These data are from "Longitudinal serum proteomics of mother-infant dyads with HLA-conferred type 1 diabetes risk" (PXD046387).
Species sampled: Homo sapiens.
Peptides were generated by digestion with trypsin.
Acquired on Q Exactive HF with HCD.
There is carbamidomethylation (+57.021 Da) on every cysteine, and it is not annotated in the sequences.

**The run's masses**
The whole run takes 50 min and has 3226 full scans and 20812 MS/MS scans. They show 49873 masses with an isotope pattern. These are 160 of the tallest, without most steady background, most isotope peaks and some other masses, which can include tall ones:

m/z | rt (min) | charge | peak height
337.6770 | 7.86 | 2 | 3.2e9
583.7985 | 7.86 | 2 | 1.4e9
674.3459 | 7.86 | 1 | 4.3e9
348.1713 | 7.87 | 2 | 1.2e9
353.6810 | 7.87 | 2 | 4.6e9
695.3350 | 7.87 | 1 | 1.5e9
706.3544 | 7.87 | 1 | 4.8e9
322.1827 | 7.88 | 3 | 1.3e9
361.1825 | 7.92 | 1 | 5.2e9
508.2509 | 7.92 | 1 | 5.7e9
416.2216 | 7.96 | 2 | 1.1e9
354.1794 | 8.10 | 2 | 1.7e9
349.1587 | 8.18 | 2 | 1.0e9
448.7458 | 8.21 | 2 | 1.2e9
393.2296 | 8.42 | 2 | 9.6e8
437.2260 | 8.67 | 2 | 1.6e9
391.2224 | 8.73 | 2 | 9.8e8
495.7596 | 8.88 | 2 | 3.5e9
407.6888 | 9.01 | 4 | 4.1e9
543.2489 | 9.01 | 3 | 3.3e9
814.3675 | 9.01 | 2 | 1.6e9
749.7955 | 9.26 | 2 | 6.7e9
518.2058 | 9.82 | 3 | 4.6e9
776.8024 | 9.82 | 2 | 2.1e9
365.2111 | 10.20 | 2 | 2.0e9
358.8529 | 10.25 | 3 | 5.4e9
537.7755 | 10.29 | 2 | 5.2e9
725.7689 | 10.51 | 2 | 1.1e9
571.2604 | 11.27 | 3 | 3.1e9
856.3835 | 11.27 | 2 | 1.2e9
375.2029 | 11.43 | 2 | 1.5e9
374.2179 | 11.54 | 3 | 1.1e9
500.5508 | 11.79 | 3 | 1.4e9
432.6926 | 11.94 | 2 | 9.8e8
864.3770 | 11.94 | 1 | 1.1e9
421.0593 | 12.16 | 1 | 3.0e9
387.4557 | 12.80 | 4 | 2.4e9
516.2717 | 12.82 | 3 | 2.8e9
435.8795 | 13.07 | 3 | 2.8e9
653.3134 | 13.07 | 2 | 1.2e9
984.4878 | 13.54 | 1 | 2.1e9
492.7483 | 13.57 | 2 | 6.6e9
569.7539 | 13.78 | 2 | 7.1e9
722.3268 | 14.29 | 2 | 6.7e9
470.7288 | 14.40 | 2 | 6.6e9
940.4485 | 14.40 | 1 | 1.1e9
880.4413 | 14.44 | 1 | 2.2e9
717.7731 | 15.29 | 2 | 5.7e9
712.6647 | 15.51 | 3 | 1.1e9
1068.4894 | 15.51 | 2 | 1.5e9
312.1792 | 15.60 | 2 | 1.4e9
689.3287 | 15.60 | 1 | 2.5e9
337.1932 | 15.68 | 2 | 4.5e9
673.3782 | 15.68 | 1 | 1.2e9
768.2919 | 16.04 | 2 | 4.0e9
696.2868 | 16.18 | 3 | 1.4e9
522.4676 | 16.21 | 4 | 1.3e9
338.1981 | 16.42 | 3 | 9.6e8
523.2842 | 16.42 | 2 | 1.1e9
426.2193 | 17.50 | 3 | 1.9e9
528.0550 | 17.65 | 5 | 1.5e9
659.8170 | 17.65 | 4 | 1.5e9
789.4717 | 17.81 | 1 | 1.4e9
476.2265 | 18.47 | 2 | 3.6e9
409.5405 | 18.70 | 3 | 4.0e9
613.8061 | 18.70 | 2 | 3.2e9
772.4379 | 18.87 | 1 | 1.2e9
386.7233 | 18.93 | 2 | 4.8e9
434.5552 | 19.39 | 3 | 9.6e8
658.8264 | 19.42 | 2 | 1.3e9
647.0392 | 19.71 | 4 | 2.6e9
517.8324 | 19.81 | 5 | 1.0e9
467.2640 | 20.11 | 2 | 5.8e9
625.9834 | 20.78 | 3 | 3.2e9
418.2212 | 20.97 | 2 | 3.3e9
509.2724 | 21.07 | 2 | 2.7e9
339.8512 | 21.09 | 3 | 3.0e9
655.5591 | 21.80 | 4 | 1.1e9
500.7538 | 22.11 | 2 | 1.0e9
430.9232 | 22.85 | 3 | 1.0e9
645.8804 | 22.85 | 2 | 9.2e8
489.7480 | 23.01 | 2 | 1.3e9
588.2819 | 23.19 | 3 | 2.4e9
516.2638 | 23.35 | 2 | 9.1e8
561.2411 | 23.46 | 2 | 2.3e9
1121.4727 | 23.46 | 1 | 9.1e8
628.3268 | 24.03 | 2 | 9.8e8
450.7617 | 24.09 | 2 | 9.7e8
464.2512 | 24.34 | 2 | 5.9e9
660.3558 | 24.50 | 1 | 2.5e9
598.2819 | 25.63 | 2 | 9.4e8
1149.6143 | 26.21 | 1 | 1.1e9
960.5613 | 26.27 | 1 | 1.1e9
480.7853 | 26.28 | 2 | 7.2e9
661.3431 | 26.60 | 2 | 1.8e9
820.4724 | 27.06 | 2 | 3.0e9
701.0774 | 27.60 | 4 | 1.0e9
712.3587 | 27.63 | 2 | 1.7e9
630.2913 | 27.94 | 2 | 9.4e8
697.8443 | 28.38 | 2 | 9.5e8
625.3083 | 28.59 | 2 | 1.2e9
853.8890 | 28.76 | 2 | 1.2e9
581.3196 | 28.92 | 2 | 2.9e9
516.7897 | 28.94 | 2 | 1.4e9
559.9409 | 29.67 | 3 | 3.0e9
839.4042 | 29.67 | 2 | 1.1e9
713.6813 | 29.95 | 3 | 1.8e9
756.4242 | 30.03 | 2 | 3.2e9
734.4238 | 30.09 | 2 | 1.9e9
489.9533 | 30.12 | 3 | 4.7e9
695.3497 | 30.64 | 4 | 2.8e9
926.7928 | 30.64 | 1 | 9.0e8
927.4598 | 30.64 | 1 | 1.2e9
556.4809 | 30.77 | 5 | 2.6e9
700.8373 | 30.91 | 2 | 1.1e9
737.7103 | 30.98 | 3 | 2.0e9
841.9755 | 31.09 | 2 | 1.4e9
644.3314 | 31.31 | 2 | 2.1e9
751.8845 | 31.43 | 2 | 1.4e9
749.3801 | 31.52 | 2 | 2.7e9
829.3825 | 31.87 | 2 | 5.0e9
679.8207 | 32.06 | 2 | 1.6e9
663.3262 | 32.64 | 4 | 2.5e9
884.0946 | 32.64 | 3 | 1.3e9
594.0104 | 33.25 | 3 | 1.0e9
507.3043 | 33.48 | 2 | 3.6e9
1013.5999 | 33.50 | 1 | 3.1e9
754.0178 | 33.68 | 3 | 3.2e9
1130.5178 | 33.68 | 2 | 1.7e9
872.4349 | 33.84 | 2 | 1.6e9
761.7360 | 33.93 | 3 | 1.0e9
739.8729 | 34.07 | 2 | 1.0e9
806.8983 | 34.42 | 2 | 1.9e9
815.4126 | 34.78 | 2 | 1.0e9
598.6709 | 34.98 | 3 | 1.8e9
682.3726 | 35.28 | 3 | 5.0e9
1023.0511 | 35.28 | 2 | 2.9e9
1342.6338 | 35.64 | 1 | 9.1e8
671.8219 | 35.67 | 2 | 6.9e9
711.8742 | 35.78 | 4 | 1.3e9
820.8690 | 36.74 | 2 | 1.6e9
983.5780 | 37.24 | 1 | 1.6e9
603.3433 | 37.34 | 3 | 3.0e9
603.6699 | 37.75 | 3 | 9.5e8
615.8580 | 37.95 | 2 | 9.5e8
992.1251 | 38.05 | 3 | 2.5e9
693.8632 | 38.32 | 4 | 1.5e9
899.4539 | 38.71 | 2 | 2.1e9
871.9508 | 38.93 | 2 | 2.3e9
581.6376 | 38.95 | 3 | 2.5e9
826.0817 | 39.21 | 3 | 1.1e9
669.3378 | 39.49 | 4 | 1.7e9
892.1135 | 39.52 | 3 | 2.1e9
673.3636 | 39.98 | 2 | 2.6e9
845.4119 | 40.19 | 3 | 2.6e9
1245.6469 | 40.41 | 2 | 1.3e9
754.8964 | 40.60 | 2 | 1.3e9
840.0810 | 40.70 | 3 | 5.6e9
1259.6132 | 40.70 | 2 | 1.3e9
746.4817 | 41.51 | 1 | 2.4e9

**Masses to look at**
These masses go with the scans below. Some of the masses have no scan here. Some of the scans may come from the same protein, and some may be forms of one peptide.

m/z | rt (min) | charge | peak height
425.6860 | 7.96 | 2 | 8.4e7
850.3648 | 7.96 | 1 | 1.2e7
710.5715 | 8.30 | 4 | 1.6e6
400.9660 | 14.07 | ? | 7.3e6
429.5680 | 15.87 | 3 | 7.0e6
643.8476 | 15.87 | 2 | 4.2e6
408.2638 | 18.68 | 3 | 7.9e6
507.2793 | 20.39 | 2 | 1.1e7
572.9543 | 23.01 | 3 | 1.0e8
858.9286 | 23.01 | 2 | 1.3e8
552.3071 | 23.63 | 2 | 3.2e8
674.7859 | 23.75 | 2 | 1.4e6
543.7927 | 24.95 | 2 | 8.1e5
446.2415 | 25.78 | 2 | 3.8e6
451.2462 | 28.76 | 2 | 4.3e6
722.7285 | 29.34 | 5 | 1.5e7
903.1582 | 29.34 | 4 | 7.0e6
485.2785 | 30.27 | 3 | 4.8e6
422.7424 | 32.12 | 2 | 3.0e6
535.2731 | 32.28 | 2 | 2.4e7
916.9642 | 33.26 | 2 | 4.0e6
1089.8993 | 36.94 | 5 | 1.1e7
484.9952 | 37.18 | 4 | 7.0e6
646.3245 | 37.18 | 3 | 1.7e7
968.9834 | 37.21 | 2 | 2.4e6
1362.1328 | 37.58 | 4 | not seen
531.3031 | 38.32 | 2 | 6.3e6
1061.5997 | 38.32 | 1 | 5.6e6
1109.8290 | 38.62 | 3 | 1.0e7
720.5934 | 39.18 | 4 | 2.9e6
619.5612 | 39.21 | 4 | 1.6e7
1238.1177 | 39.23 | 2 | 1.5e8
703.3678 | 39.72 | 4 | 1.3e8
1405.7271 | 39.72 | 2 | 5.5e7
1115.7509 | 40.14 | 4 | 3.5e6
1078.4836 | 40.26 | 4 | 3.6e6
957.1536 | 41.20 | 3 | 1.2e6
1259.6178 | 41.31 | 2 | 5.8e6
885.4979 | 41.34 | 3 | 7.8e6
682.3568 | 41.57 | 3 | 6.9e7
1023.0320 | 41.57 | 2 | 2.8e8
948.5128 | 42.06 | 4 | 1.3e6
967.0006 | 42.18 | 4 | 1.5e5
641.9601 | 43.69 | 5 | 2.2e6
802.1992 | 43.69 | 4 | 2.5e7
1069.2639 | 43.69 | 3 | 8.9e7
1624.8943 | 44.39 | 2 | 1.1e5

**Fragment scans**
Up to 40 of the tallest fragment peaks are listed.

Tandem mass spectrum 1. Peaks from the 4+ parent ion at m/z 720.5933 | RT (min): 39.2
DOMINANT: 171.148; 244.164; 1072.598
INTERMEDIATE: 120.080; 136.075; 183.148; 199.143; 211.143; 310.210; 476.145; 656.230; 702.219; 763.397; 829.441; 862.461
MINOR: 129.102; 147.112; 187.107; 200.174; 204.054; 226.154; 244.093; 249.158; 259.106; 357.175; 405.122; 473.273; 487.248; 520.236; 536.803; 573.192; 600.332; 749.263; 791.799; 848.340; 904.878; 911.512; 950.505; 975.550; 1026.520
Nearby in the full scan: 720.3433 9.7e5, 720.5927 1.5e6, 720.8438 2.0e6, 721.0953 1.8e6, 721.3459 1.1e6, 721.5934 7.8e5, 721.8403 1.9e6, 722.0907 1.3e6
Leading candidate: VVSM[Oxidation]DENFHPLNELIPLVYIQDPK and an iron(III) ion in place of three protons (+52.911 Da), position not fixed by the fragments
Reliability: very low
From: Alpha-2-macroglobulin (A2M, P01023), if the peptide is right
What each peak is:
147.112,y1
244.164,y2
487.248,y4
600.332,y5
763.397,y6
862.461,y7
975.550,y8
1072.598,y9
536.803,y9²⁺
199.143,b2
129.102,y1-H2O
226.154,y2-H2O
171.148,a2
183.148,internal-PL-CO
187.107,internal-VS
211.143,internal-PL
244.093,internal-EN
310.210,internal-PLV
357.175,internal-LNE
473.273,internal-PLVY
520.236,internal-YIQD
120.080,imm F
136.075,imm Y

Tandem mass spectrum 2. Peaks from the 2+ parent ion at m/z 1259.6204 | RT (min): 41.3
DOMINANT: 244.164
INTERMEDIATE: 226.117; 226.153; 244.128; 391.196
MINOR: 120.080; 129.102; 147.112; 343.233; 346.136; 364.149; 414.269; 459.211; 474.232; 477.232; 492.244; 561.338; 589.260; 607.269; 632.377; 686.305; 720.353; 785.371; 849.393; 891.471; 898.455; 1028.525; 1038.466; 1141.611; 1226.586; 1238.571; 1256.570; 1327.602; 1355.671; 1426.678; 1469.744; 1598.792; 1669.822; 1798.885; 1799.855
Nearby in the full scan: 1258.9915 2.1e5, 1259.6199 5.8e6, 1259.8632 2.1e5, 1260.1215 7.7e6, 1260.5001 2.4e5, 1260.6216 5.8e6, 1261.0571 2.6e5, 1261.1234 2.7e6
Leading candidate: [Carbamyl]-SLFTDLEAENDVLHCVAFAVPK
Reliability: fairly high
From: Alpha-2-macroglobulin (A2M, P01023)
What each peak is:
147.112,y1
244.164,y2
343.233,y3
414.269,y4
561.338,y5
632.377,y6
891.471,y8
1028.525,y9
1141.611,y10
1469.744,y13
1598.792,y14
1669.822,y15
1798.885,y16
244.128,b2
391.196,b3
492.244,b4
607.269,b5
720.353,b6
849.393,b7
129.102,y1-H2O
226.153,y2-H2O
226.117,b2-H2O
474.232,b4-H2O
589.260,b5-H2O
346.136,internal-FTD-H2O
364.149,internal-FTD
477.232,internal-LFTD
120.080,imm F

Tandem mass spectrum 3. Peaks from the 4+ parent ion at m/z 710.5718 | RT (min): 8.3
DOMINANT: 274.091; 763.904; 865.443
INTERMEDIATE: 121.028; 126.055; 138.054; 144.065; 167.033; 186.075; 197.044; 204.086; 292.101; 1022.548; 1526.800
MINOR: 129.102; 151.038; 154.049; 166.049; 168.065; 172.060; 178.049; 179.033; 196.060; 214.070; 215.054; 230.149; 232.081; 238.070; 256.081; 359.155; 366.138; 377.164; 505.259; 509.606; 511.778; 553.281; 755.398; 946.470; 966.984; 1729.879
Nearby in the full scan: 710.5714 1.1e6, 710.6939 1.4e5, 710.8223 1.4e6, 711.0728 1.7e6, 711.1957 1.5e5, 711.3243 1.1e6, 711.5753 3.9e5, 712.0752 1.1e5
Leading candidate: no reliable match

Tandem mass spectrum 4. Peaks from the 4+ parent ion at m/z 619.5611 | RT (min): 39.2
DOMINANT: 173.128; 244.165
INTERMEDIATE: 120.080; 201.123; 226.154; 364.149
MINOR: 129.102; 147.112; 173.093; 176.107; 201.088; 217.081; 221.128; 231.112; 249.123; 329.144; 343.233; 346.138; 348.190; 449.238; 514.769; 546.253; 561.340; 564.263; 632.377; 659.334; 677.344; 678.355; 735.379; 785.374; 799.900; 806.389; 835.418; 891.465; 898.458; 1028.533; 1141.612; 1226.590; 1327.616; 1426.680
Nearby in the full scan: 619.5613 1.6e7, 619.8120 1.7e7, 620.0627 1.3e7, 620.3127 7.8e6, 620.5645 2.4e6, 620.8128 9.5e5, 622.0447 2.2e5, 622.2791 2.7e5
Relative to scan 2, the neutral mass is about 43.01 Da lighter. The peaks in common include scan 2's y1, y2, y3, y5, y6, y8, y9 and y10. Moved by the same mass: that scan's b2 to 201.123, b3 to 348.190, b4 to 449.238, b5 to 564.263, b6 to 677.344.
Leading candidate: SLFTDLEAENDVLHCVAFAVPK
Reliability: high
From: Alpha-2-macroglobulin (A2M, P01023)
What each peak is:
147.112,y1
244.165,y2
343.233,y3
561.340,y5
632.377,y6
891.465,y8
1028.533,y9
514.769,y9²⁺
1141.612,y10
678.355,y12²⁺
735.379,y13²⁺
799.900,y14²⁺
835.418,y15²⁺
201.123,b2
348.190,b3
449.238,b4
564.263,b5
677.344,b6
806.389,b7
129.102,y1-H2O
226.154,y2-H2O
546.253,b5-H2O
659.334,b6-H2O
173.128,a2
173.093,internal-EA-CO
201.088,internal-EA
217.081,internal-TD
221.128,internal-FT-CO
231.112,internal-FT-H2O
249.123,internal-FT
329.144,internal-NDV
346.138,internal-FTD-H2O
364.149,internal-FTD
120.080,imm F

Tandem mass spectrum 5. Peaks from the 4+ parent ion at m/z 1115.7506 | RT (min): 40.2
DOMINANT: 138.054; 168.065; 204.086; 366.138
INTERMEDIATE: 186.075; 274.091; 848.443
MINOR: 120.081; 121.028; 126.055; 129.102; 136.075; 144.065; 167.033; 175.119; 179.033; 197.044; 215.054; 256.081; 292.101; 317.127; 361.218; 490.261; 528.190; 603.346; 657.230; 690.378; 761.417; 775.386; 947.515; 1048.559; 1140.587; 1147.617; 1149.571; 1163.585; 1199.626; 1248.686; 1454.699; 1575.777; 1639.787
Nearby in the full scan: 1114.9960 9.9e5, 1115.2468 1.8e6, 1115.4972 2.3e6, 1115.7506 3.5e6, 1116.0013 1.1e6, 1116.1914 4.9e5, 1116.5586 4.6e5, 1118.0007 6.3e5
Leading candidate: no peptide assigned

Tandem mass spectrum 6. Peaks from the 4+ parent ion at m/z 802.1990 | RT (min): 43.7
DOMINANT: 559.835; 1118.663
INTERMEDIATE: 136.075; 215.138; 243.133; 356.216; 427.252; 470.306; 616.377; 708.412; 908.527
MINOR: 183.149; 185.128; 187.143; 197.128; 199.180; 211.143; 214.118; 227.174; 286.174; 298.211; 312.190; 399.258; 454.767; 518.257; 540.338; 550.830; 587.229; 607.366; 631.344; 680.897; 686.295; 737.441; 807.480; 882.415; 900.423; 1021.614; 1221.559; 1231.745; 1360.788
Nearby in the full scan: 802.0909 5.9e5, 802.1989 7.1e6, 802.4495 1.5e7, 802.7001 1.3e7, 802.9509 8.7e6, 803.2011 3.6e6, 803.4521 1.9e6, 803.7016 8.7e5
Leading candidate: GGVEDEVTLSAYITIALLEIPLTVTHPVVR
Reliability: high
From: Alpha-2-macroglobulin (A2M, P01023)
What each peak is:
470.306,y4
607.366,y5
708.412,y6
807.480,y7
908.527,y8
454.767,y8²⁺
1021.614,y9
1118.663,y10
559.835,y10²⁺
1231.745,y11
616.377,y11²⁺
1360.788,y12
680.897,y12²⁺
737.441,y13²⁺
214.118,b3
587.229,b6
686.295,b7
900.423,b9
1221.559,b12
550.830,y10-H2O²⁺
882.415,b9-H2O
183.149,internal-IP-CO
185.128,internal-IA
187.143,internal-TL-CO
197.128,internal-PV
199.180,internal-LL-CO
211.143,internal-IP
215.138,internal-TL
227.174,internal-LL
243.133,internal-LE
286.174,internal-TIA
298.211,internal-IAL
312.190,internal-PLT
356.216,internal-LLE
399.258,internal-ITIA
427.252,internal-ALLE
136.075,imm Y

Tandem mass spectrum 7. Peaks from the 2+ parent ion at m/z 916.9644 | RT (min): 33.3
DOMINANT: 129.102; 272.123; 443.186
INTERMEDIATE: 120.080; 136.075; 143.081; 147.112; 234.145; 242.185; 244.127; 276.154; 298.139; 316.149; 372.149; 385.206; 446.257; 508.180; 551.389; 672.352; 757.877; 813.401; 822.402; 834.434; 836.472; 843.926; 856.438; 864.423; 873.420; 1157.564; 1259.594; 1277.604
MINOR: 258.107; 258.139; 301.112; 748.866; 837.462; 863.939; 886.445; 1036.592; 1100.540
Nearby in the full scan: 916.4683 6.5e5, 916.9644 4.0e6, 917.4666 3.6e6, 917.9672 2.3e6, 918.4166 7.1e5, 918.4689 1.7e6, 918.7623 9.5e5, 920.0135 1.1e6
Leading candidate: DTVIKPLLVEPEGLEK + an iron(III) ion in place of three protons (+52.911 Da) (site open)
Reliability: low
From: Alpha-2-macroglobulin (A2M, P01023), if the peptide is right
What each peak is:
147.112,y1
276.154,y2
446.257,y4
672.352,y6
316.149,b3
129.102,y1-H2O
298.139,b3-H2O

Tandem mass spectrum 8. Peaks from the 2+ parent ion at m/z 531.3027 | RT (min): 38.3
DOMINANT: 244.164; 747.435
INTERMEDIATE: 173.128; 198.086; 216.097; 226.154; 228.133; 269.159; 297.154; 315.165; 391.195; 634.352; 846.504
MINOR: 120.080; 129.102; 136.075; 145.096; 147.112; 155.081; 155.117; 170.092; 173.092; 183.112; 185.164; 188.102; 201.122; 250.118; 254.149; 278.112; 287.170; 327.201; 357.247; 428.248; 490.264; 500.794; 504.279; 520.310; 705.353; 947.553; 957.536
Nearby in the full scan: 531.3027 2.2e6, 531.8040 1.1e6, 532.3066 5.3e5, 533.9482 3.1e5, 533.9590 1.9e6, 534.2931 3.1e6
Leading candidate: [Carbamyl]-ATVLNYLPK
Reliability: fairly high
From: Alpha-2-macroglobulin (A2M, P01023) (or a close relative)
What each peak is:
147.112,y1
244.164,y2
357.247,y3
520.310,y4
634.352,y5
747.435,y6
846.504,y7
947.553,y8
216.097,b2
315.165,b3
428.248,b4
705.353,b6
129.102,y1-H2O
226.154,y2-H2O
198.086,b2-H2O
297.154,b3-H2O
188.102,a2
287.170,a3
173.128,internal-TV-CO
183.112,internal-TV-H2O
201.122,internal-TV
228.133,internal-LN
250.118,internal-NY-CO
278.112,internal-NY
327.201,internal-VLN
391.195,internal-LNY
490.264,internal-VLNY
504.279,internal-LNYL
136.075,imm Y

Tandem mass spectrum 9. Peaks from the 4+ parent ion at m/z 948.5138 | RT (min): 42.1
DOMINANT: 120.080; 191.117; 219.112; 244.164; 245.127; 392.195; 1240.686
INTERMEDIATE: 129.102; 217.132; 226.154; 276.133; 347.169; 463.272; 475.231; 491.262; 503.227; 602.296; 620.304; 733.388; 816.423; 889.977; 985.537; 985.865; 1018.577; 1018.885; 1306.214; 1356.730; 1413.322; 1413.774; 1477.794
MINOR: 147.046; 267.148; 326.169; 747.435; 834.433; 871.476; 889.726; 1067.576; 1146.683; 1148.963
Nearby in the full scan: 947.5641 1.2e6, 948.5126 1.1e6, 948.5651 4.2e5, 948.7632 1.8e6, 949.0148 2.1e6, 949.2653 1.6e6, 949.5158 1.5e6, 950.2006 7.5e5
Leading candidate: AFQPFFVELTMPYSVIRGEAFTLKATVLNYLPK
Reliability: fairly high
From: Alpha-2-macroglobulin (A2M, P01023)
What each peak is:
244.164,y2
747.435,y6
1018.577,y9
1146.683,y10
1240.686,y22²⁺
1306.214,y23²⁺
1356.730,y24²⁺
1477.794,y26²⁺
985.537,y26³⁺
1067.576,y28³⁺
1148.963,y30³⁺
219.112,b2
347.169,b3
129.102,y1-H2O
226.154,y2-H2O
191.117,a2
217.132,internal-PF-CO
245.127,internal-PF
276.133,internal-FQ
392.195,internal-PFF
491.262,internal-PFFV
620.304,internal-PFFVE
733.388,internal-PFFVEL
120.080,imm F
985.865,y26³⁺ M+1

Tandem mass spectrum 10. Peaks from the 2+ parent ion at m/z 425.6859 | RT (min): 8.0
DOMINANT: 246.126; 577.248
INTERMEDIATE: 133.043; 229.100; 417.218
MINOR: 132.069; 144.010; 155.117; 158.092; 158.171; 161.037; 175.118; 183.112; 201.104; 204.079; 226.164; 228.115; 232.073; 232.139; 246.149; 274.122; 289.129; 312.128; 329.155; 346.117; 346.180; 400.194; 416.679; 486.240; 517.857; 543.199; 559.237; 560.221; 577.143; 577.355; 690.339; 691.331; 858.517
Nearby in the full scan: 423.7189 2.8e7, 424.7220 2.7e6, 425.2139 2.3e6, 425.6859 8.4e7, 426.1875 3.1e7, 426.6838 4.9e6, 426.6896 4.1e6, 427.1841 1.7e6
Leading candidate: CICANGR
Reliability: high
From: Alpha-2-macroglobulin (A2M, P01023)
What each peak is:
175.118,y1
232.139,y2
346.180,y3
417.218,y4
577.248,y5
289.129,y5²⁺
690.339,y6
274.122,b2
158.092,y1-NH3
329.155,y3-NH3
400.194,y4-NH3
560.221,y5-NH3
133.043,a1
246.126,a2
416.679,precursor-H2O²⁺
204.079,internal-CA-CO
232.073,internal-CA
346.117,internal-CAN

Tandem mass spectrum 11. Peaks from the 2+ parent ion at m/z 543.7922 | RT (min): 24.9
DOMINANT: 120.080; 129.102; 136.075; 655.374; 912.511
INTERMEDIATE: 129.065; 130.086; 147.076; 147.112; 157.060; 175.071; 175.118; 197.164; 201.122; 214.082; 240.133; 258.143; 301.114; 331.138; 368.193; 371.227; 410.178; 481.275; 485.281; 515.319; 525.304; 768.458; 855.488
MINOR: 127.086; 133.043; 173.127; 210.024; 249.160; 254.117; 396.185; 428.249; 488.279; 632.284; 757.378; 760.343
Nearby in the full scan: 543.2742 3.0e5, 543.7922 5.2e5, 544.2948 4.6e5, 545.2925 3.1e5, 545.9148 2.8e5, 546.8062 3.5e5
Leading candidate: SSGSLLNN[Ammonia-loss]AIK
Reliability: medium
Could also be: SSGSLLN[Ammonia-loss]NAIK (very low)
The doubt is over which residue is modified.
From: Alpha-2-macroglobulin (A2M, P01023) (or a close relative), if the peptide is right
What each peak is for the first candidate:
147.112,y1
428.249,y4
655.374,y6
768.458,y7
855.488,y8
912.511,y9
175.071,b2
129.102,y1-H2O
130.086,y1-NH3
157.060,b2-H2O
214.082,b3-H2O
301.114,b4-H2O
147.076,a2
240.133,internal-GSL-H2O
258.143,internal-GSL
371.227,internal-GSLL
396.185,internal-LNN[Ammonia-loss]A

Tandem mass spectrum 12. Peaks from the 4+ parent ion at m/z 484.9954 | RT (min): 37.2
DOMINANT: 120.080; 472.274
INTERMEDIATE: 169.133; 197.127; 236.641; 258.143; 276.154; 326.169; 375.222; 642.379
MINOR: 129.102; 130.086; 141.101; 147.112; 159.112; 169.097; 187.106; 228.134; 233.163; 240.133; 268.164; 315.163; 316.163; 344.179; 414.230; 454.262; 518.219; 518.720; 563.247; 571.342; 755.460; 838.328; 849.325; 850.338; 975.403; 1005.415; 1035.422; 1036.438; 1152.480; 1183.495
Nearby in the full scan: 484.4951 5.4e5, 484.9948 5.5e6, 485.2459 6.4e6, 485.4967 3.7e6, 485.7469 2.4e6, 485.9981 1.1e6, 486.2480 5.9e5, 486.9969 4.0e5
Leading candidate: VSVQLEASPAFLAVPVEK and an iron(III) ion in place of three protons (+52.911 Da), position not fixed by the fragments
Reliability: fairly high
From: Alpha-2-macroglobulin (A2M, P01023)
What each peak is:
147.112,y1
276.154,y2
375.222,y3
472.274,y4
236.641,y4²⁺
571.342,y5
642.379,y6
755.460,y7
187.106,b2
414.230,b4
1035.422,b10
129.102,y1-H2O
130.086,y1-NH3
258.143,y2-H2O
454.262,y4-H2O
169.097,b2-H2O
268.164,b3-H2O
849.325,b8-H2O
159.112,a2
169.133,internal-VP-CO
197.127,internal-VP
228.134,internal-VQ
315.163,internal-SVQ
316.163,internal-PAF
326.169,internal-PVE
120.080,imm F

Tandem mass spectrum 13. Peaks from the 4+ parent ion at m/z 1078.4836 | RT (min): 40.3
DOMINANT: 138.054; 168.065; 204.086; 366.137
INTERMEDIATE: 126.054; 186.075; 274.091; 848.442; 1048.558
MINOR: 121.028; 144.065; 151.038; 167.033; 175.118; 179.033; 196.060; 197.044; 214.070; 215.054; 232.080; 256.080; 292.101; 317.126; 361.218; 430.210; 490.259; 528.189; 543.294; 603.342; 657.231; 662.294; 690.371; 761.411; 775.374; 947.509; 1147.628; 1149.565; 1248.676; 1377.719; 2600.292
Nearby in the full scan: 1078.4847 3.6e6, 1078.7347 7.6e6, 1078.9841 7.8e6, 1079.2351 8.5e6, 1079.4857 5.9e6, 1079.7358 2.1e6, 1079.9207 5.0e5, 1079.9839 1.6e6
Leading candidate: none found

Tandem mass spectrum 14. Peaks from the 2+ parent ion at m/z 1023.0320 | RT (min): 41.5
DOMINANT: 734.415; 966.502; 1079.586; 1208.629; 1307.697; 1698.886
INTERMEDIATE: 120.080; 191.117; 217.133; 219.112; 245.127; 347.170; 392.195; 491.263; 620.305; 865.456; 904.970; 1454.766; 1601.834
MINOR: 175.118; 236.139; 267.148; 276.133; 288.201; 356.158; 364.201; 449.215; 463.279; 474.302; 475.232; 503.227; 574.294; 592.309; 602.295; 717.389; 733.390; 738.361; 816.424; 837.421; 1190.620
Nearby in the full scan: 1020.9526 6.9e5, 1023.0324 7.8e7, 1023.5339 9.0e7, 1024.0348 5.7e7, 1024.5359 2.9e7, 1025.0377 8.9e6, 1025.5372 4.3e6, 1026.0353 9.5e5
Leading candidate: AFQPFFVELTMPYSVIR
Reliability: high
From: Alpha-2-macroglobulin (A2M, P01023) (or a close relative)
What each peak is:
175.118,y1
288.201,y2
474.302,y4
734.415,y6
865.456,y7
966.502,y8
1079.586,y9
1208.629,y10
1307.697,y11
1454.766,y12
1601.834,y13
1698.886,y14
219.112,b2
347.170,b3
738.361,b6
837.421,b7
717.389,y6-NH3
1190.620,y10-H2O
904.970,y15-H2O²⁺
191.117,a2
217.133,internal-PF-CO
245.127,internal-PF
276.133,internal-FQ
392.195,internal-PFF
491.263,internal-PFFV
620.305,internal-PFFVE
733.390,internal-PFFVEL
120.080,imm F

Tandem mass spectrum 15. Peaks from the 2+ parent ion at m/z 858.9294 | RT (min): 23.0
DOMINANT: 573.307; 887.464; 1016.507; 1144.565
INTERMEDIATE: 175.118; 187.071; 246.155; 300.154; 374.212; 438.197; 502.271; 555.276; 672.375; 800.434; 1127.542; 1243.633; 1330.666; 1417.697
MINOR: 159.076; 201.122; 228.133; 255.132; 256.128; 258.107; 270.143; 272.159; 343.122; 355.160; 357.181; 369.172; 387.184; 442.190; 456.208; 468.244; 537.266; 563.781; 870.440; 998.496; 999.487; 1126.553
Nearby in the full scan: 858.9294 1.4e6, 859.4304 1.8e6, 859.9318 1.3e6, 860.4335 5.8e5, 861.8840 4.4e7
Leading candidate: DALSSVQESQVAQQAR
Reliability: high
From: Apolipoprotein C-III (APOC3, P02656)
What each peak is:
175.118,y1
246.155,y2
374.212,y3
502.271,y4
573.307,y5
672.375,y6
800.434,y7
887.464,y8
1016.507,y9
1243.633,y11
1330.666,y12
1417.697,y13
187.071,b2
300.154,b3
387.184,b4
870.440,y8-NH3
998.496,y9-H2O
999.487,y9-NH3
1127.542,y10-NH3
563.781,y10-H2O²⁺
369.172,b4-H2O
456.208,b5-H2O
555.276,b6-H2O
159.076,a2
272.159,a3
201.122,internal-LS
228.133,internal-VQ
258.107,internal-QE

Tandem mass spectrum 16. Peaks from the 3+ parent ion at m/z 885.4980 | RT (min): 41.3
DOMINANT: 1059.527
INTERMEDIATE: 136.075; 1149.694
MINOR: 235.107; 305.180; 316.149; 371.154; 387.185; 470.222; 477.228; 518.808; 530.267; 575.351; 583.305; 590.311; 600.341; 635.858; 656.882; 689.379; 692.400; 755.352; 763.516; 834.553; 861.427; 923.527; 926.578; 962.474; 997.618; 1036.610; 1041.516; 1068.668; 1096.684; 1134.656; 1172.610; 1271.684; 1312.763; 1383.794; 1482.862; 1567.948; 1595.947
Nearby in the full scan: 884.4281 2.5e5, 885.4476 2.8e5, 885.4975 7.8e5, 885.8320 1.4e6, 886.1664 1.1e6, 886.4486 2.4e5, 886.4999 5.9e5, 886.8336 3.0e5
Leading candidate: SDIAPVARLLIYAVLPTGDVIGDSAK
Reliability: high
From: Alpha-2-macroglobulin (A2M, P01023)
What each peak is:
305.180,y3
477.228,y5
590.311,y6
689.379,y7
861.427,y9
962.474,y10
1059.527,y11
530.267,y11²⁺
1172.610,y12
1271.684,y13
1134.656,y22²⁺
316.149,b3
387.185,b4
583.305,b6
923.527,b9
1036.610,b10
518.808,b10²⁺
1149.694,b11
575.351,b11²⁺
1312.763,b12
656.882,b12²⁺
1383.794,b13
692.400,b13²⁺
1482.862,b14
1595.947,b15
1041.516,y11-H2O
1567.948,a15
235.107,internal-YA
371.154,internal-PTGD
470.222,internal-PTGDV
136.075,imm Y

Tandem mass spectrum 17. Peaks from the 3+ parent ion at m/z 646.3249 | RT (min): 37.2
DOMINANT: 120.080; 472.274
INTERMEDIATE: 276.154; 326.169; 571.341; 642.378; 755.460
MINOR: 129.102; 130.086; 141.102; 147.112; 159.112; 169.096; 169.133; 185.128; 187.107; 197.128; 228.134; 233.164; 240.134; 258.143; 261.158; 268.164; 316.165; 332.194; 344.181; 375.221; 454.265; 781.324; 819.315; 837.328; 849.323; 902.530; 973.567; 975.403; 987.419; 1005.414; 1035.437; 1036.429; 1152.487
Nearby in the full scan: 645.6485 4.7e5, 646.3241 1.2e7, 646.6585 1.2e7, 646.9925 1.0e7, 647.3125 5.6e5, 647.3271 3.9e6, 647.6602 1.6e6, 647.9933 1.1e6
The same neutral mass as scan 12, in a different charge state and at about the same time. Shared peaks include that scan's b2, y1, y2, y3, y4, y5, y6 and y7.
Leading candidate: VSVQLEASPAFLAVPVEK plus an iron(III) ion in place of three protons (+52.911 Da), site not determined
Reliability: fairly high
From: Alpha-2-macroglobulin (A2M, P01023)
What each peak is:
147.112,y1
276.154,y2
375.221,y3
472.274,y4
571.341,y5
642.378,y6
755.460,y7
902.530,y8
973.567,y9
187.107,b2
129.102,y1-H2O
130.086,y1-NH3
258.143,y2-H2O
454.265,y4-H2O
169.096,b2-H2O
268.164,b3-H2O
849.323,b8-H2O
159.112,a2
169.133,internal-VP-CO
185.128,internal-LA
197.128,internal-VP
228.134,internal-VQ
233.164,internal-FL-CO
261.158,internal-FL
316.165,internal-PAF
326.169,internal-PVE
332.194,internal-AFL
120.080,imm F

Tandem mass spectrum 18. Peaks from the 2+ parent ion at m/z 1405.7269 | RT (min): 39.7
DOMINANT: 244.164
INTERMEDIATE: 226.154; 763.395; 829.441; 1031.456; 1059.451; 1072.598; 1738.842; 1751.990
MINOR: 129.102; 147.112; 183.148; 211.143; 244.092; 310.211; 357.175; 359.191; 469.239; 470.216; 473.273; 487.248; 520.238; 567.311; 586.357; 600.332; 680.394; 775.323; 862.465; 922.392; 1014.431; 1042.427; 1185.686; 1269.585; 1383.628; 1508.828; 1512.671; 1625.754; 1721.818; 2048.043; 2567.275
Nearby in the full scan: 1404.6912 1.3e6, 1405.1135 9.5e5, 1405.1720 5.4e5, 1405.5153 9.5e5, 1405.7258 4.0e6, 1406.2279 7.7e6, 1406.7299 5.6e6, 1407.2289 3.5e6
Leading candidate: VVSMDENFHPLNELIPLVYIQDPK
Reliability: high
From: Alpha-2-macroglobulin (A2M, P01023)
What each peak is:
147.112,y1
244.164,y2
359.191,y3
487.248,y4
600.332,y5
763.395,y6
862.465,y7
1072.598,y9
1185.686,y10
1751.990,y15
775.323,b7
922.392,b8
1059.451,b9
1269.585,b11
1383.628,b12
1512.671,b13
1625.754,b14
1738.842,b15
2048.043,b18
2567.275,b22
129.102,y1-H2O
226.154,y2-H2O
469.239,y4-H2O
1042.427,b9-NH3
1721.818,b15-NH3
1031.456,a9
183.148,internal-PL-CO
211.143,internal-PL
244.092,internal-EN
310.211,internal-PLV
357.175,internal-LNE
473.273,internal-PLVY
520.238,internal-YIQD
567.311,internal-PLNEL
586.357,internal-PLVYI
680.394,internal-PLNELI

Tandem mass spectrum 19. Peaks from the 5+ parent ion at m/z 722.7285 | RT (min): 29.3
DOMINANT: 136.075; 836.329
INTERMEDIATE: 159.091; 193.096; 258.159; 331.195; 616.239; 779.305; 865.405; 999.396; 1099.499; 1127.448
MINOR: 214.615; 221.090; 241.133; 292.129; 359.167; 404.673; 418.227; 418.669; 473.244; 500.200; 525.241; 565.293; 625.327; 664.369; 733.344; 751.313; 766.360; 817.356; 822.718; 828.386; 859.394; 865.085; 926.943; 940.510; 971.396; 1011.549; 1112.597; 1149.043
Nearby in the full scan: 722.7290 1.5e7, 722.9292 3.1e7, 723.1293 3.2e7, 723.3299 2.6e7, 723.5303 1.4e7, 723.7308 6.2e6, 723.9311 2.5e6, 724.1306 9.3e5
Leading candidate: DRSPCYGYQWVSEEHEEAHHTAYLVFSPSK
Reliability: high
From: Alpha-2-macroglobulin (A2M, P01023)
What each peak is:
331.195,y3
418.227,y4
565.293,y5
664.369,y6
940.510,y8
1011.549,y9
1112.597,y10
625.327,y11²⁺
926.943,y16²⁺
1099.499,y19²⁺
733.344,y19³⁺
1149.043,y20²⁺
766.360,y20³⁺
828.386,y21³⁺
359.167,b3
616.239,b5
779.305,b6
836.329,b7
418.669,b7²⁺
999.396,b8
500.200,b8²⁺
1127.448,b9
751.313,a6
971.396,a8
193.096,internal-YG-CO
221.090,internal-YG
292.129,internal-YQ
136.075,imm Y
159.091,imm W

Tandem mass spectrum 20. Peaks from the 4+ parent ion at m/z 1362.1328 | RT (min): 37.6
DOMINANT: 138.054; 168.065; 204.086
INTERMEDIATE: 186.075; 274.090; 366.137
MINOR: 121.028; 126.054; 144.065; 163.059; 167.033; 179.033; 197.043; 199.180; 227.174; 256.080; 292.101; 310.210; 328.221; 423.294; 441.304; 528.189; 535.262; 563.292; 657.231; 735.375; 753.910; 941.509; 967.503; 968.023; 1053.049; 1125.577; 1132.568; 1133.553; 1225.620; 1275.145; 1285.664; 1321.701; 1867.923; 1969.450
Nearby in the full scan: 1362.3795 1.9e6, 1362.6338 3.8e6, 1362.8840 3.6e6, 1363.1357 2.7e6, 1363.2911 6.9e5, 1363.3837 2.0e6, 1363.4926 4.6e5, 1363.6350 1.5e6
Leading candidate: no peptide assigned

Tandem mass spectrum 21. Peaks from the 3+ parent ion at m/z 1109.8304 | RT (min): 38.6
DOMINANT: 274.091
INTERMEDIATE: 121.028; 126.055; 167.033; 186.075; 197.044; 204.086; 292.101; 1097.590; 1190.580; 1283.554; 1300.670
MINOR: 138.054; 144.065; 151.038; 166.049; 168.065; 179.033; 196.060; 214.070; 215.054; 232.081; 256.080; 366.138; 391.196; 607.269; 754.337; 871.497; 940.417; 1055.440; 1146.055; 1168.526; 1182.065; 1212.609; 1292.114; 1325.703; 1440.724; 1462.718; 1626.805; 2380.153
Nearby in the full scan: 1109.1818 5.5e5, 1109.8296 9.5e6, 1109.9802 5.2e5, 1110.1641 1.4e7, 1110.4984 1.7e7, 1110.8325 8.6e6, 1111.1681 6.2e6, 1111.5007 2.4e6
Leading candidate: DKFSEFWDLDPEVRPTSAVAA and O-linked sugar of composition HexNAc1Hex1NeuAc2 (+947.323 Da), position not fixed by the fragments
Reliability: fairly high
From: Apolipoprotein C-III (APOC3, P02656)
What each peak is:
871.497,y9
1097.590,y11
1212.609,y12
1325.703,y13
1440.724,y14
1626.805,y15
391.196,b3
607.269,b5
754.337,b6
940.417,b7
1055.440,b8
1168.526,b9
1283.554,b10
1146.055,b20²⁺
138.054,oxonium HexNAc fragment
144.065,oxonium HexNAc fragment
168.065,oxonium HexNAc-2H2O
186.075,oxonium HexNAc-H2O
204.086,oxonium HexNAc
274.091,oxonium NeuAc-H2O
292.101,oxonium NeuAc
366.138,oxonium HexHexNAc
1190.580,Y0²⁺
1292.114,Y1²⁺
2380.153,Y0

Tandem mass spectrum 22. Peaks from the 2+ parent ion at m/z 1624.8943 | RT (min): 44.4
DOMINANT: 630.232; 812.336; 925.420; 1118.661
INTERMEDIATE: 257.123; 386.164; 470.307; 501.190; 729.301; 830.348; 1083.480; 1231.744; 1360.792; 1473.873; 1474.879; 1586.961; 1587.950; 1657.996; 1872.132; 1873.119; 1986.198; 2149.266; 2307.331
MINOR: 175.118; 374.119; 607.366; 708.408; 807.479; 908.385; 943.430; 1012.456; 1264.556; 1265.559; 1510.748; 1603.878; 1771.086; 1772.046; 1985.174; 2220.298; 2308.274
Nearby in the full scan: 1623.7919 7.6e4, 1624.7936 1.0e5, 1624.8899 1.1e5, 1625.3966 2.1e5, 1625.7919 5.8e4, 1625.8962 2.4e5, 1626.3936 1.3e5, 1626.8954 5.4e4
Compared with scan 6, this peptide measures about 43.01 Da heavier. Recurring here: scan 6's y4, y5, y6, y7, y10, y11 and y12. Shifted by that mass: scan 6's b3 to 257.123, b6 to 630.232, b7 to 729.301, b9 to 943.430, b12 to 1264.556.
Leading candidate: [Carbamyl]-GGVEDEVTLSAYITIALLEIPLTVTHPVVR
Reliability: fairly high
From: Alpha-2-macroglobulin (A2M, P01023)
What each peak is:
175.118,y1
470.307,y4
607.366,y5
708.408,y6
807.479,y7
1118.661,y10
1231.744,y11
1360.792,y12
1473.873,y13
1586.961,y14
1657.996,y15
1771.086,y16
1872.132,y17
257.123,b3
386.164,b4
501.190,b5
630.232,b6
729.301,b7
830.348,b8
943.430,b9
1264.556,b12
812.336,b8-H2O
925.420,b9-H2O
1012.456,b10-H2O
1083.480,b11-H2O
374.119,internal-EDE
1265.559,b12 M+1
1474.879,y13 M+1

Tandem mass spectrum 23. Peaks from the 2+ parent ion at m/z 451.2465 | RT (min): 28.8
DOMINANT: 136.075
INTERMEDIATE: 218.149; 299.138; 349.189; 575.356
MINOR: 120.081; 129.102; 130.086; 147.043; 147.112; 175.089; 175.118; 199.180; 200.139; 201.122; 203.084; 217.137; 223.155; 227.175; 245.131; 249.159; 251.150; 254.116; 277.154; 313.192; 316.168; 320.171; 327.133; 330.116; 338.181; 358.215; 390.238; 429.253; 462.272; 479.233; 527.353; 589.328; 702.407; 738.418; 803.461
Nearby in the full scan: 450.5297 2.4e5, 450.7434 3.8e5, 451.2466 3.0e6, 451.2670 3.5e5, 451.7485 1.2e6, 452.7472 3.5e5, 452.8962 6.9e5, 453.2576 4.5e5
Leading candidate: YYLIMAK
Reliability: high
From: Alpha-2-macroglobulin (A2M, P01023)
What each peak is:
147.112,y1
218.149,y2
349.189,y3
462.272,y4
575.356,y5
738.418,y6
327.133,b2
129.102,y1-H2O
130.086,y1-NH3
200.139,y2-H2O
201.122,y2-NH3
299.138,a2
175.089,internal-MA-CO
199.180,internal-LI-CO
203.084,internal-MA
217.137,internal-IM-CO
227.175,internal-LI
245.131,internal-IM
249.159,internal-YL-CO
277.154,internal-YL
316.168,internal-IMA
358.215,internal-LIM
390.238,internal-YLI
429.253,internal-LIMA
136.075,imm Y

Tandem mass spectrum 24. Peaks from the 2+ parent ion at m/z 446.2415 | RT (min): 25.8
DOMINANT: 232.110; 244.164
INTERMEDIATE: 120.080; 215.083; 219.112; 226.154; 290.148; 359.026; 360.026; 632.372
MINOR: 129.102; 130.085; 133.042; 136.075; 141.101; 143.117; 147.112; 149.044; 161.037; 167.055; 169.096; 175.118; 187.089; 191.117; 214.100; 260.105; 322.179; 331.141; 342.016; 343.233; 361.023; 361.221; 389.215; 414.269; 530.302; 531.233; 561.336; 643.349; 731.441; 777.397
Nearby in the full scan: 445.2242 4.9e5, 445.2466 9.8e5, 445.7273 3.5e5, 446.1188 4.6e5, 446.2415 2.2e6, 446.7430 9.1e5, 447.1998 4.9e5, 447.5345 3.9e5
Against scan 4, the neutral mass is about 1583.75 Da lighter. Shared peaks include that scan's y1, y2, y3, y5 and y6.
Leading candidate: CVAFAVPK
Reliability: high
From: Alpha-2-macroglobulin (A2M, P01023)
What each peak is:
147.112,y1
244.164,y2
343.233,y3
414.269,y4
561.336,y5
632.372,y6
731.441,y7
260.105,b2
331.141,b3
129.102,y1-H2O
130.085,y1-NH3
226.154,y2-H2O
531.233,b5-H2O
133.042,a1
232.110,a2
191.117,internal-AF-CO
219.112,internal-AF
290.148,internal-AFA
389.215,internal-VAFA
120.080,imm F

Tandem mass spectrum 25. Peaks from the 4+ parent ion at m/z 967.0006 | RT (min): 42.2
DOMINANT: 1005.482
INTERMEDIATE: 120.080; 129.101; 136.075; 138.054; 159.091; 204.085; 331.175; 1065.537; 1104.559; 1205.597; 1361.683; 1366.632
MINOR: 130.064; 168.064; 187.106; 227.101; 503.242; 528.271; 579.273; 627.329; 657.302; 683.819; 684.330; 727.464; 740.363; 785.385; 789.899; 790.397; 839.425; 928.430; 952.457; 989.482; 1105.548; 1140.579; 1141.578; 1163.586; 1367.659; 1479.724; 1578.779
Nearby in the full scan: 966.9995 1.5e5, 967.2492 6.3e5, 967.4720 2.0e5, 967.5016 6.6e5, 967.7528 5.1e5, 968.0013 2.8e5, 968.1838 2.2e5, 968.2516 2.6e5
Leading candidate: KYFPETWIWDLVVVNSAGVAEVGVTVPDTITEW[Oxidation]K
Reliability: low
From: Alpha-2-macroglobulin (A2M, P01023), if the peptide is right
What each peak is:
579.273,y4
1005.482,y8
503.242,y8²⁺
1104.559,y9
1205.597,y10
1361.683,y12
952.457,b7
1065.537,b8
1366.632,b10
683.819,b10²⁺
1479.724,b11
740.363,b11²⁺
1578.779,b12
789.899,b12²⁺
839.425,b13²⁺
989.482,b16²⁺
129.101,y1-H2O
331.175,y2-H2O
227.101,internal-PE
657.302,internal-PDTITE
120.080,imm F
136.075,imm Y
159.091,imm W
790.397,b12²⁺ M+1

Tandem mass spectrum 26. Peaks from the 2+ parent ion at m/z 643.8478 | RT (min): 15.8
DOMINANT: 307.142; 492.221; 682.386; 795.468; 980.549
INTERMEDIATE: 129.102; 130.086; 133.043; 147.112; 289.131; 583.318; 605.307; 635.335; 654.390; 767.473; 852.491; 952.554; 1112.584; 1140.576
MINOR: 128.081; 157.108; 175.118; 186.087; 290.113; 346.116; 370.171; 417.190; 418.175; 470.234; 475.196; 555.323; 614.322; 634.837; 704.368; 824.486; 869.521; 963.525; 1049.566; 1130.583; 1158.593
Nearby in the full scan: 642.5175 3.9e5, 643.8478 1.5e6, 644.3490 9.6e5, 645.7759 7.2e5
Leading candidate: RPSEIVIGQCK
Reliability: high
From: Histidine-rich glycoprotein (HRG, P04196)
What each peak is:
147.112,y1
307.142,y2
492.221,y4
605.307,y5
704.368,y6
1130.583,y10
470.234,b4
583.318,b5
682.386,b6
795.468,b7
852.491,b8
980.549,b9
1140.576,b10
129.102,y1-H2O
130.086,y1-NH3
289.131,y2-H2O
290.113,y2-NH3
417.190,y3-H2O
418.175,y3-NH3
475.196,y4-NH3
963.525,b9-NH3
555.323,a5
654.390,a6
767.473,a7
952.554,a9
1112.584,a10
634.837,precursor-H2O²⁺
635.335,precursor-NH3²⁺
186.087,internal-GQ
346.116,internal-GQC
133.043,imm C(cam)

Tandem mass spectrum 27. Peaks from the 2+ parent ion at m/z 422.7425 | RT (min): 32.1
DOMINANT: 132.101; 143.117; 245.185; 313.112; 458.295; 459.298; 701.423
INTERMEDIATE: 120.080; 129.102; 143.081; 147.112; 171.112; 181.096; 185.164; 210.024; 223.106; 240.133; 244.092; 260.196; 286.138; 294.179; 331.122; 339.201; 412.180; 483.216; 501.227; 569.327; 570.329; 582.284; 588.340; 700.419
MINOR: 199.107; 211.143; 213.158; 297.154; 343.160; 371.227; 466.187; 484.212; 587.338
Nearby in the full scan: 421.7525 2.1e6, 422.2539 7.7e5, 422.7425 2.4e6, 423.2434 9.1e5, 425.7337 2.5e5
Leading candidate: AVDQSVLL
Reliability: high
From: Alpha-2-macroglobulin (A2M, P01023) (or a close relative)
What each peak is:
132.101,y1
245.185,y2
171.112,b2
286.138,b3
501.227,b5
483.216,b5-H2O
582.284,b6-H2O
143.117,a2
313.112,internal-DQS-H2O
331.122,internal-DQS
343.160,internal-VDQ

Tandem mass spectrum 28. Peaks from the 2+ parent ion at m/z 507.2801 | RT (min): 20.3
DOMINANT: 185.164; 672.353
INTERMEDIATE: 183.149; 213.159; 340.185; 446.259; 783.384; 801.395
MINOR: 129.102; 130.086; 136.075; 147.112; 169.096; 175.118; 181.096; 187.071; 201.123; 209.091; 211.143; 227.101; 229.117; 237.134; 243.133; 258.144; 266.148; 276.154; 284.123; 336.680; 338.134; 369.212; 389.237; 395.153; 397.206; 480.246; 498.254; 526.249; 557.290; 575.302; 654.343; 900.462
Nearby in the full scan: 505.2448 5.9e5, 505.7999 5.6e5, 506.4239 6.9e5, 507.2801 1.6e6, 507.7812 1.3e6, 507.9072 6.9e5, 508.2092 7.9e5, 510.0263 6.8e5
Leading candidate: LVEPEGLEK
Reliability: high
From: Alpha-2-macroglobulin (A2M, P01023)
What each peak is:
147.112,y1
276.154,y2
389.237,y3
446.259,y4
575.302,y5
672.353,y6
336.680,y6²⁺
801.395,y7
900.462,y8
213.159,b2
129.102,y1-H2O
130.086,y1-NH3
258.144,y2-H2O
557.290,y5-H2O
654.343,y6-H2O
783.384,y7-H2O
185.164,a2
187.071,internal-EG
201.123,internal-VE-CO
209.091,internal-EP-H2O
227.101,internal-EP
229.117,internal-VE
243.133,internal-LE
284.123,internal-PEG
397.206,internal-PEGL
526.249,internal-PEGLE

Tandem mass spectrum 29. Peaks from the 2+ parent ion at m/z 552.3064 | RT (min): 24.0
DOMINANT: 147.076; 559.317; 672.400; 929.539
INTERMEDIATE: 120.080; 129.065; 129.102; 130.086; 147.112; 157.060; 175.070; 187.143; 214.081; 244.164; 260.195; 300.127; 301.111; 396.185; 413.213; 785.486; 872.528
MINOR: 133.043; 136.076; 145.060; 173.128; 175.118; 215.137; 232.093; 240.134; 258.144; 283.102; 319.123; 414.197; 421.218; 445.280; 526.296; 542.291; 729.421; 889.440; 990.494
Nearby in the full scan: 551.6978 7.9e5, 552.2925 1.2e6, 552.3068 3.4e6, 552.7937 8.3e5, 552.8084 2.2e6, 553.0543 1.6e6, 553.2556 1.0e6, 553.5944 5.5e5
Leading candidate: SSGSLLNNAIK
Reliability: high
From: Alpha-2-macroglobulin (A2M, P01023) (or a close relative)
What each peak is:
147.112,y1
260.195,y2
559.317,y5
672.400,y6
785.486,y7
929.539,y9
175.070,b2
232.093,b3
319.123,b4
129.102,y1-H2O
130.086,y1-NH3
542.291,y5-NH3
157.060,b2-H2O
214.081,b3-H2O
301.111,b4-H2O
414.197,b5-H2O
147.076,a2
145.060,internal-SG
240.134,internal-GSL-H2O
258.144,internal-GSL
300.127,internal-NNA
413.213,internal-LNNA

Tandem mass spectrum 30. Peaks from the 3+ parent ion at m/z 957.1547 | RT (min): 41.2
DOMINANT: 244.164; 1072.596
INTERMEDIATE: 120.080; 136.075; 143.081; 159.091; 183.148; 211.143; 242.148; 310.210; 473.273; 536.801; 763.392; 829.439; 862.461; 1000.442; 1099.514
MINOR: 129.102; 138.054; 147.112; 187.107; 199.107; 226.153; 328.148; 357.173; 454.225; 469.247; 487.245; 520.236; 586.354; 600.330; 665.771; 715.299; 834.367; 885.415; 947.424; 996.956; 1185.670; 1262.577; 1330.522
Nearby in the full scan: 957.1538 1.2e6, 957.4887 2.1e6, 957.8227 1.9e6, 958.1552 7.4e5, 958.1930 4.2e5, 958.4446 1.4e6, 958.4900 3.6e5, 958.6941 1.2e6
Leading candidate: [Carbamyl]-VVSM[Oxidation]DENFHPLNELIPLVYIQDPK
Reliability: very low
From: Alpha-2-macroglobulin (A2M, P01023), if the peptide is right
What each peak is:
147.112,y1
244.164,y2
487.245,y4
600.330,y5
763.392,y6
862.461,y7
1072.596,y9
536.801,y9²⁺
1185.670,y10
143.081,b1
242.148,b2
129.102,y1-H2O
226.153,y2-H2O
834.367,b14-NH3²⁺
183.148,internal-PL-CO
187.107,internal-VS
211.143,internal-PL
310.210,internal-PLV
357.173,internal-LNE
454.225,internal-PLNE
473.273,internal-PLVY
520.236,internal-YIQD
586.354,internal-PLVYI
120.080,imm F
136.075,imm Y

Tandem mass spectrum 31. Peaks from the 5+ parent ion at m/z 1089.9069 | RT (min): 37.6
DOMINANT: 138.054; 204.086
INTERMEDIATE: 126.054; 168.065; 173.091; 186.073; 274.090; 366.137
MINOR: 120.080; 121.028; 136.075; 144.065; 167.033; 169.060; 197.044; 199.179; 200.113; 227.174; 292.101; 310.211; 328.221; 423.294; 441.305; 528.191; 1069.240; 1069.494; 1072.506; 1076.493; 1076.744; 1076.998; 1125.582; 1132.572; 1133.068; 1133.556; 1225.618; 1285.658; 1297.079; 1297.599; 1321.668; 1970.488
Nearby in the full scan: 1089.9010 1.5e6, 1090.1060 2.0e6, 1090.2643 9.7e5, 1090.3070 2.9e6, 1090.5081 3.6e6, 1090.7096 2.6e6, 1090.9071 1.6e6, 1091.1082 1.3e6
Leading candidate: unassigned

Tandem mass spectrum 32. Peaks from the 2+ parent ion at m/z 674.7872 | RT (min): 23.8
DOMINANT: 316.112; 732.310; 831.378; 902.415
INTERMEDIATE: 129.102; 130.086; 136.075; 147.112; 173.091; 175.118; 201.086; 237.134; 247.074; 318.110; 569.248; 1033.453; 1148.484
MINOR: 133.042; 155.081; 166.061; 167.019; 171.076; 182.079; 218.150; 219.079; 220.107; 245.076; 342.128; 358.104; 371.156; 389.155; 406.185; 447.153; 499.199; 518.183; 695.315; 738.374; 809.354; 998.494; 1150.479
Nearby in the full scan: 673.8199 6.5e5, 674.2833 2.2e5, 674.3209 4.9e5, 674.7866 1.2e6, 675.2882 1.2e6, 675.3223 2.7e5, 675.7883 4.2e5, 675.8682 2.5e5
Leading candidate: AEDMAVYYCAR
Reliability: high
From: Immunoglobulin heavy variable 3-64 (IGHV3-64, A0A075B6Q5)
What each peak is:
175.118,y1
406.185,y3
569.248,y4
732.310,y5
831.378,y6
902.415,y7
1033.453,y8
1148.484,y9
201.086,b2
316.112,b3
447.153,b4
389.155,y3-NH3
173.091,a2
219.079,internal-DM-CO
245.076,internal-ED
247.074,internal-DM
318.110,internal-DMA
133.042,imm C(cam)
136.075,imm Y

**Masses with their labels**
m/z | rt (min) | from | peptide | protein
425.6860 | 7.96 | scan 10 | CICANGR | A2M
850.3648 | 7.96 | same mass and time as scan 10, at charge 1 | CICANGR | A2M
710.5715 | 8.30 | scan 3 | unknown | -
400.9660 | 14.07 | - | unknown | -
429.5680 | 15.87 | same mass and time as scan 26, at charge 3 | RPSEIVIGQCK | HRG
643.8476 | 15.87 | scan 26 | RPSEIVIGQCK | HRG
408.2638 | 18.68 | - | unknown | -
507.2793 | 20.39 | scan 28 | LVEPEGLEK | A2M
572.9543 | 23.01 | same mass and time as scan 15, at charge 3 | DALSSVQESQVAQQAR | APOC3
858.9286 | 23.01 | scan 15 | DALSSVQESQVAQQAR | APOC3
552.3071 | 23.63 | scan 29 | SSGSLLNNAIK | A2M (or a close relative)
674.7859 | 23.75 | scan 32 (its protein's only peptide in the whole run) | AEDMAVYYCAR | IGHV3-64 (rests on one peptide)
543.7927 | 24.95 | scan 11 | SSGSLLNN[Ammonia-loss]AIK (uncertain) | A2M (or a close relative), if the peptide is right
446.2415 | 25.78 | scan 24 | CVAFAVPK | A2M
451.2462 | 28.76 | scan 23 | YYLIMAK | A2M
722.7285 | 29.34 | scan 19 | DRSPCYGYQWVSEEHEEAHHTAYLVFSPSK | A2M
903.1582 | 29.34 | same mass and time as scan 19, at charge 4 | DRSPCYGYQWVSEEHEEAHHTAYLVFSPSK | A2M
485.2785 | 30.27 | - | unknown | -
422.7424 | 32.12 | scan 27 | AVDQSVLL | A2M (or a close relative)
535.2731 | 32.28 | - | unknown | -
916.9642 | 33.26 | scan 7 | DTVIKPLLVEPEGLEK with an iron(III) ion in place of three protons (+52.911 Da) (unlocalised) (only a guess) | A2M, if the peptide is right
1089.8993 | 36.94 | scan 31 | unknown | -
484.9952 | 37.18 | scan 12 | VSVQLEASPAFLAVPVEK with an iron(III) ion in place of three protons (+52.911 Da); the site is not settled | A2M
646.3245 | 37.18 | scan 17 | VSVQLEASPAFLAVPVEK and an iron(III) ion in place of three protons (+52.911 Da), position not fixed by the fragments | A2M
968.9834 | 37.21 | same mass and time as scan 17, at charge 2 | VSVQLEASPAFLAVPVEK and an iron(III) ion in place of three protons (+52.911 Da), position not fixed by the fragments | A2M
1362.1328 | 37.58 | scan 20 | unknown | -
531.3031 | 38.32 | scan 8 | [Carbamyl]-ATVLNYLPK | A2M (or a close relative)
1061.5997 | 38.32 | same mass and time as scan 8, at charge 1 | [Carbamyl]-ATVLNYLPK | A2M (or a close relative)
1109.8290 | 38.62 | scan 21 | DKFSEFWDLDPEVRPTSAVAA, carrying O-linked sugar of composition HexNAc1Hex1NeuAc2 (+947.323 Da) at an undetermined site | APOC3
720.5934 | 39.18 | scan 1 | VVSM[Oxidation]DENFHPLNELIPLVYIQDPK with an iron(III) ion in place of three protons (+52.911 Da) (unlocalised) (only a guess) | A2M, if the peptide is right
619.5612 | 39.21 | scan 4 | SLFTDLEAENDVLHCVAFAVPK | A2M
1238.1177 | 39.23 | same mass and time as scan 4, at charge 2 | SLFTDLEAENDVLHCVAFAVPK | A2M
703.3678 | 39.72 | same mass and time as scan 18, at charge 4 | VVSMDENFHPLNELIPLVYIQDPK | A2M
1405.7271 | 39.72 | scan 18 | VVSMDENFHPLNELIPLVYIQDPK | A2M
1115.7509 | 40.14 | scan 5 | unknown | -
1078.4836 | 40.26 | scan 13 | unknown | -
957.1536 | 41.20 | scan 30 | [Carbamyl]-VVSM[Oxidation]DENFHPLNELIPLVYIQDPK (only a guess) | A2M, if the peptide is right
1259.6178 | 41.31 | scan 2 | [Carbamyl]-SLFTDLEAENDVLHCVAFAVPK | A2M
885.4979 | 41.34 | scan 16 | SDIAPVARLLIYAVLPTGDVIGDSAK | A2M
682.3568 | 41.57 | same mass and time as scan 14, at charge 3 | AFQPFFVELTMPYSVIR | A2M (or a close relative)
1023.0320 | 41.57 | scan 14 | AFQPFFVELTMPYSVIR | A2M (or a close relative)
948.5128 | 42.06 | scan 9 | AFQPFFVELTMPYSVIRGEAFTLKATVLNYLPK | A2M
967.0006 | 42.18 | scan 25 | KYFPETWIWDLVVVNSAGVAEVGVTVPDTITEW[Oxidation]K (only a guess) | A2M, if the peptide is right
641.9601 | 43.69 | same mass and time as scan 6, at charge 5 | GGVEDEVTLSAYITIALLEIPLTVTHPVVR | A2M
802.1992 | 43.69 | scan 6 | GGVEDEVTLSAYITIALLEIPLTVTHPVVR | A2M
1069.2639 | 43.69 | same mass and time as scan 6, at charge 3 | GGVEDEVTLSAYITIALLEIPLTVTHPVVR | A2M
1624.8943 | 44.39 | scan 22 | [Carbamyl]-GGVEDEVTLSAYITIALLEIPLTVTHPVVR | A2M

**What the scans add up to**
- Scans 2, 4, 6, 8, 9, 10, 12, 14, 16, 17, 18, 19, 22, 23, 24, 27, 28 and 29: 15 peptides of Alpha-2-macroglobulin (A2M, P01023). These scans cover residues 72-93, 148-171, 427-456, 496-502, 532-557, 599-606, 788-820, 824-841, 847-853, 904-912 and 1082-1122 of its 1474 residues. 4 of the peptides could also come from a close relative. Scans 1, 7, 11, 25 and 30 may belong here too.
- Scans 15 and 21: 2 peptides of Apolipoprotein C-III (APOC3, P02656). These scans cover residues 45-60 and 79-99 of its 99 residues.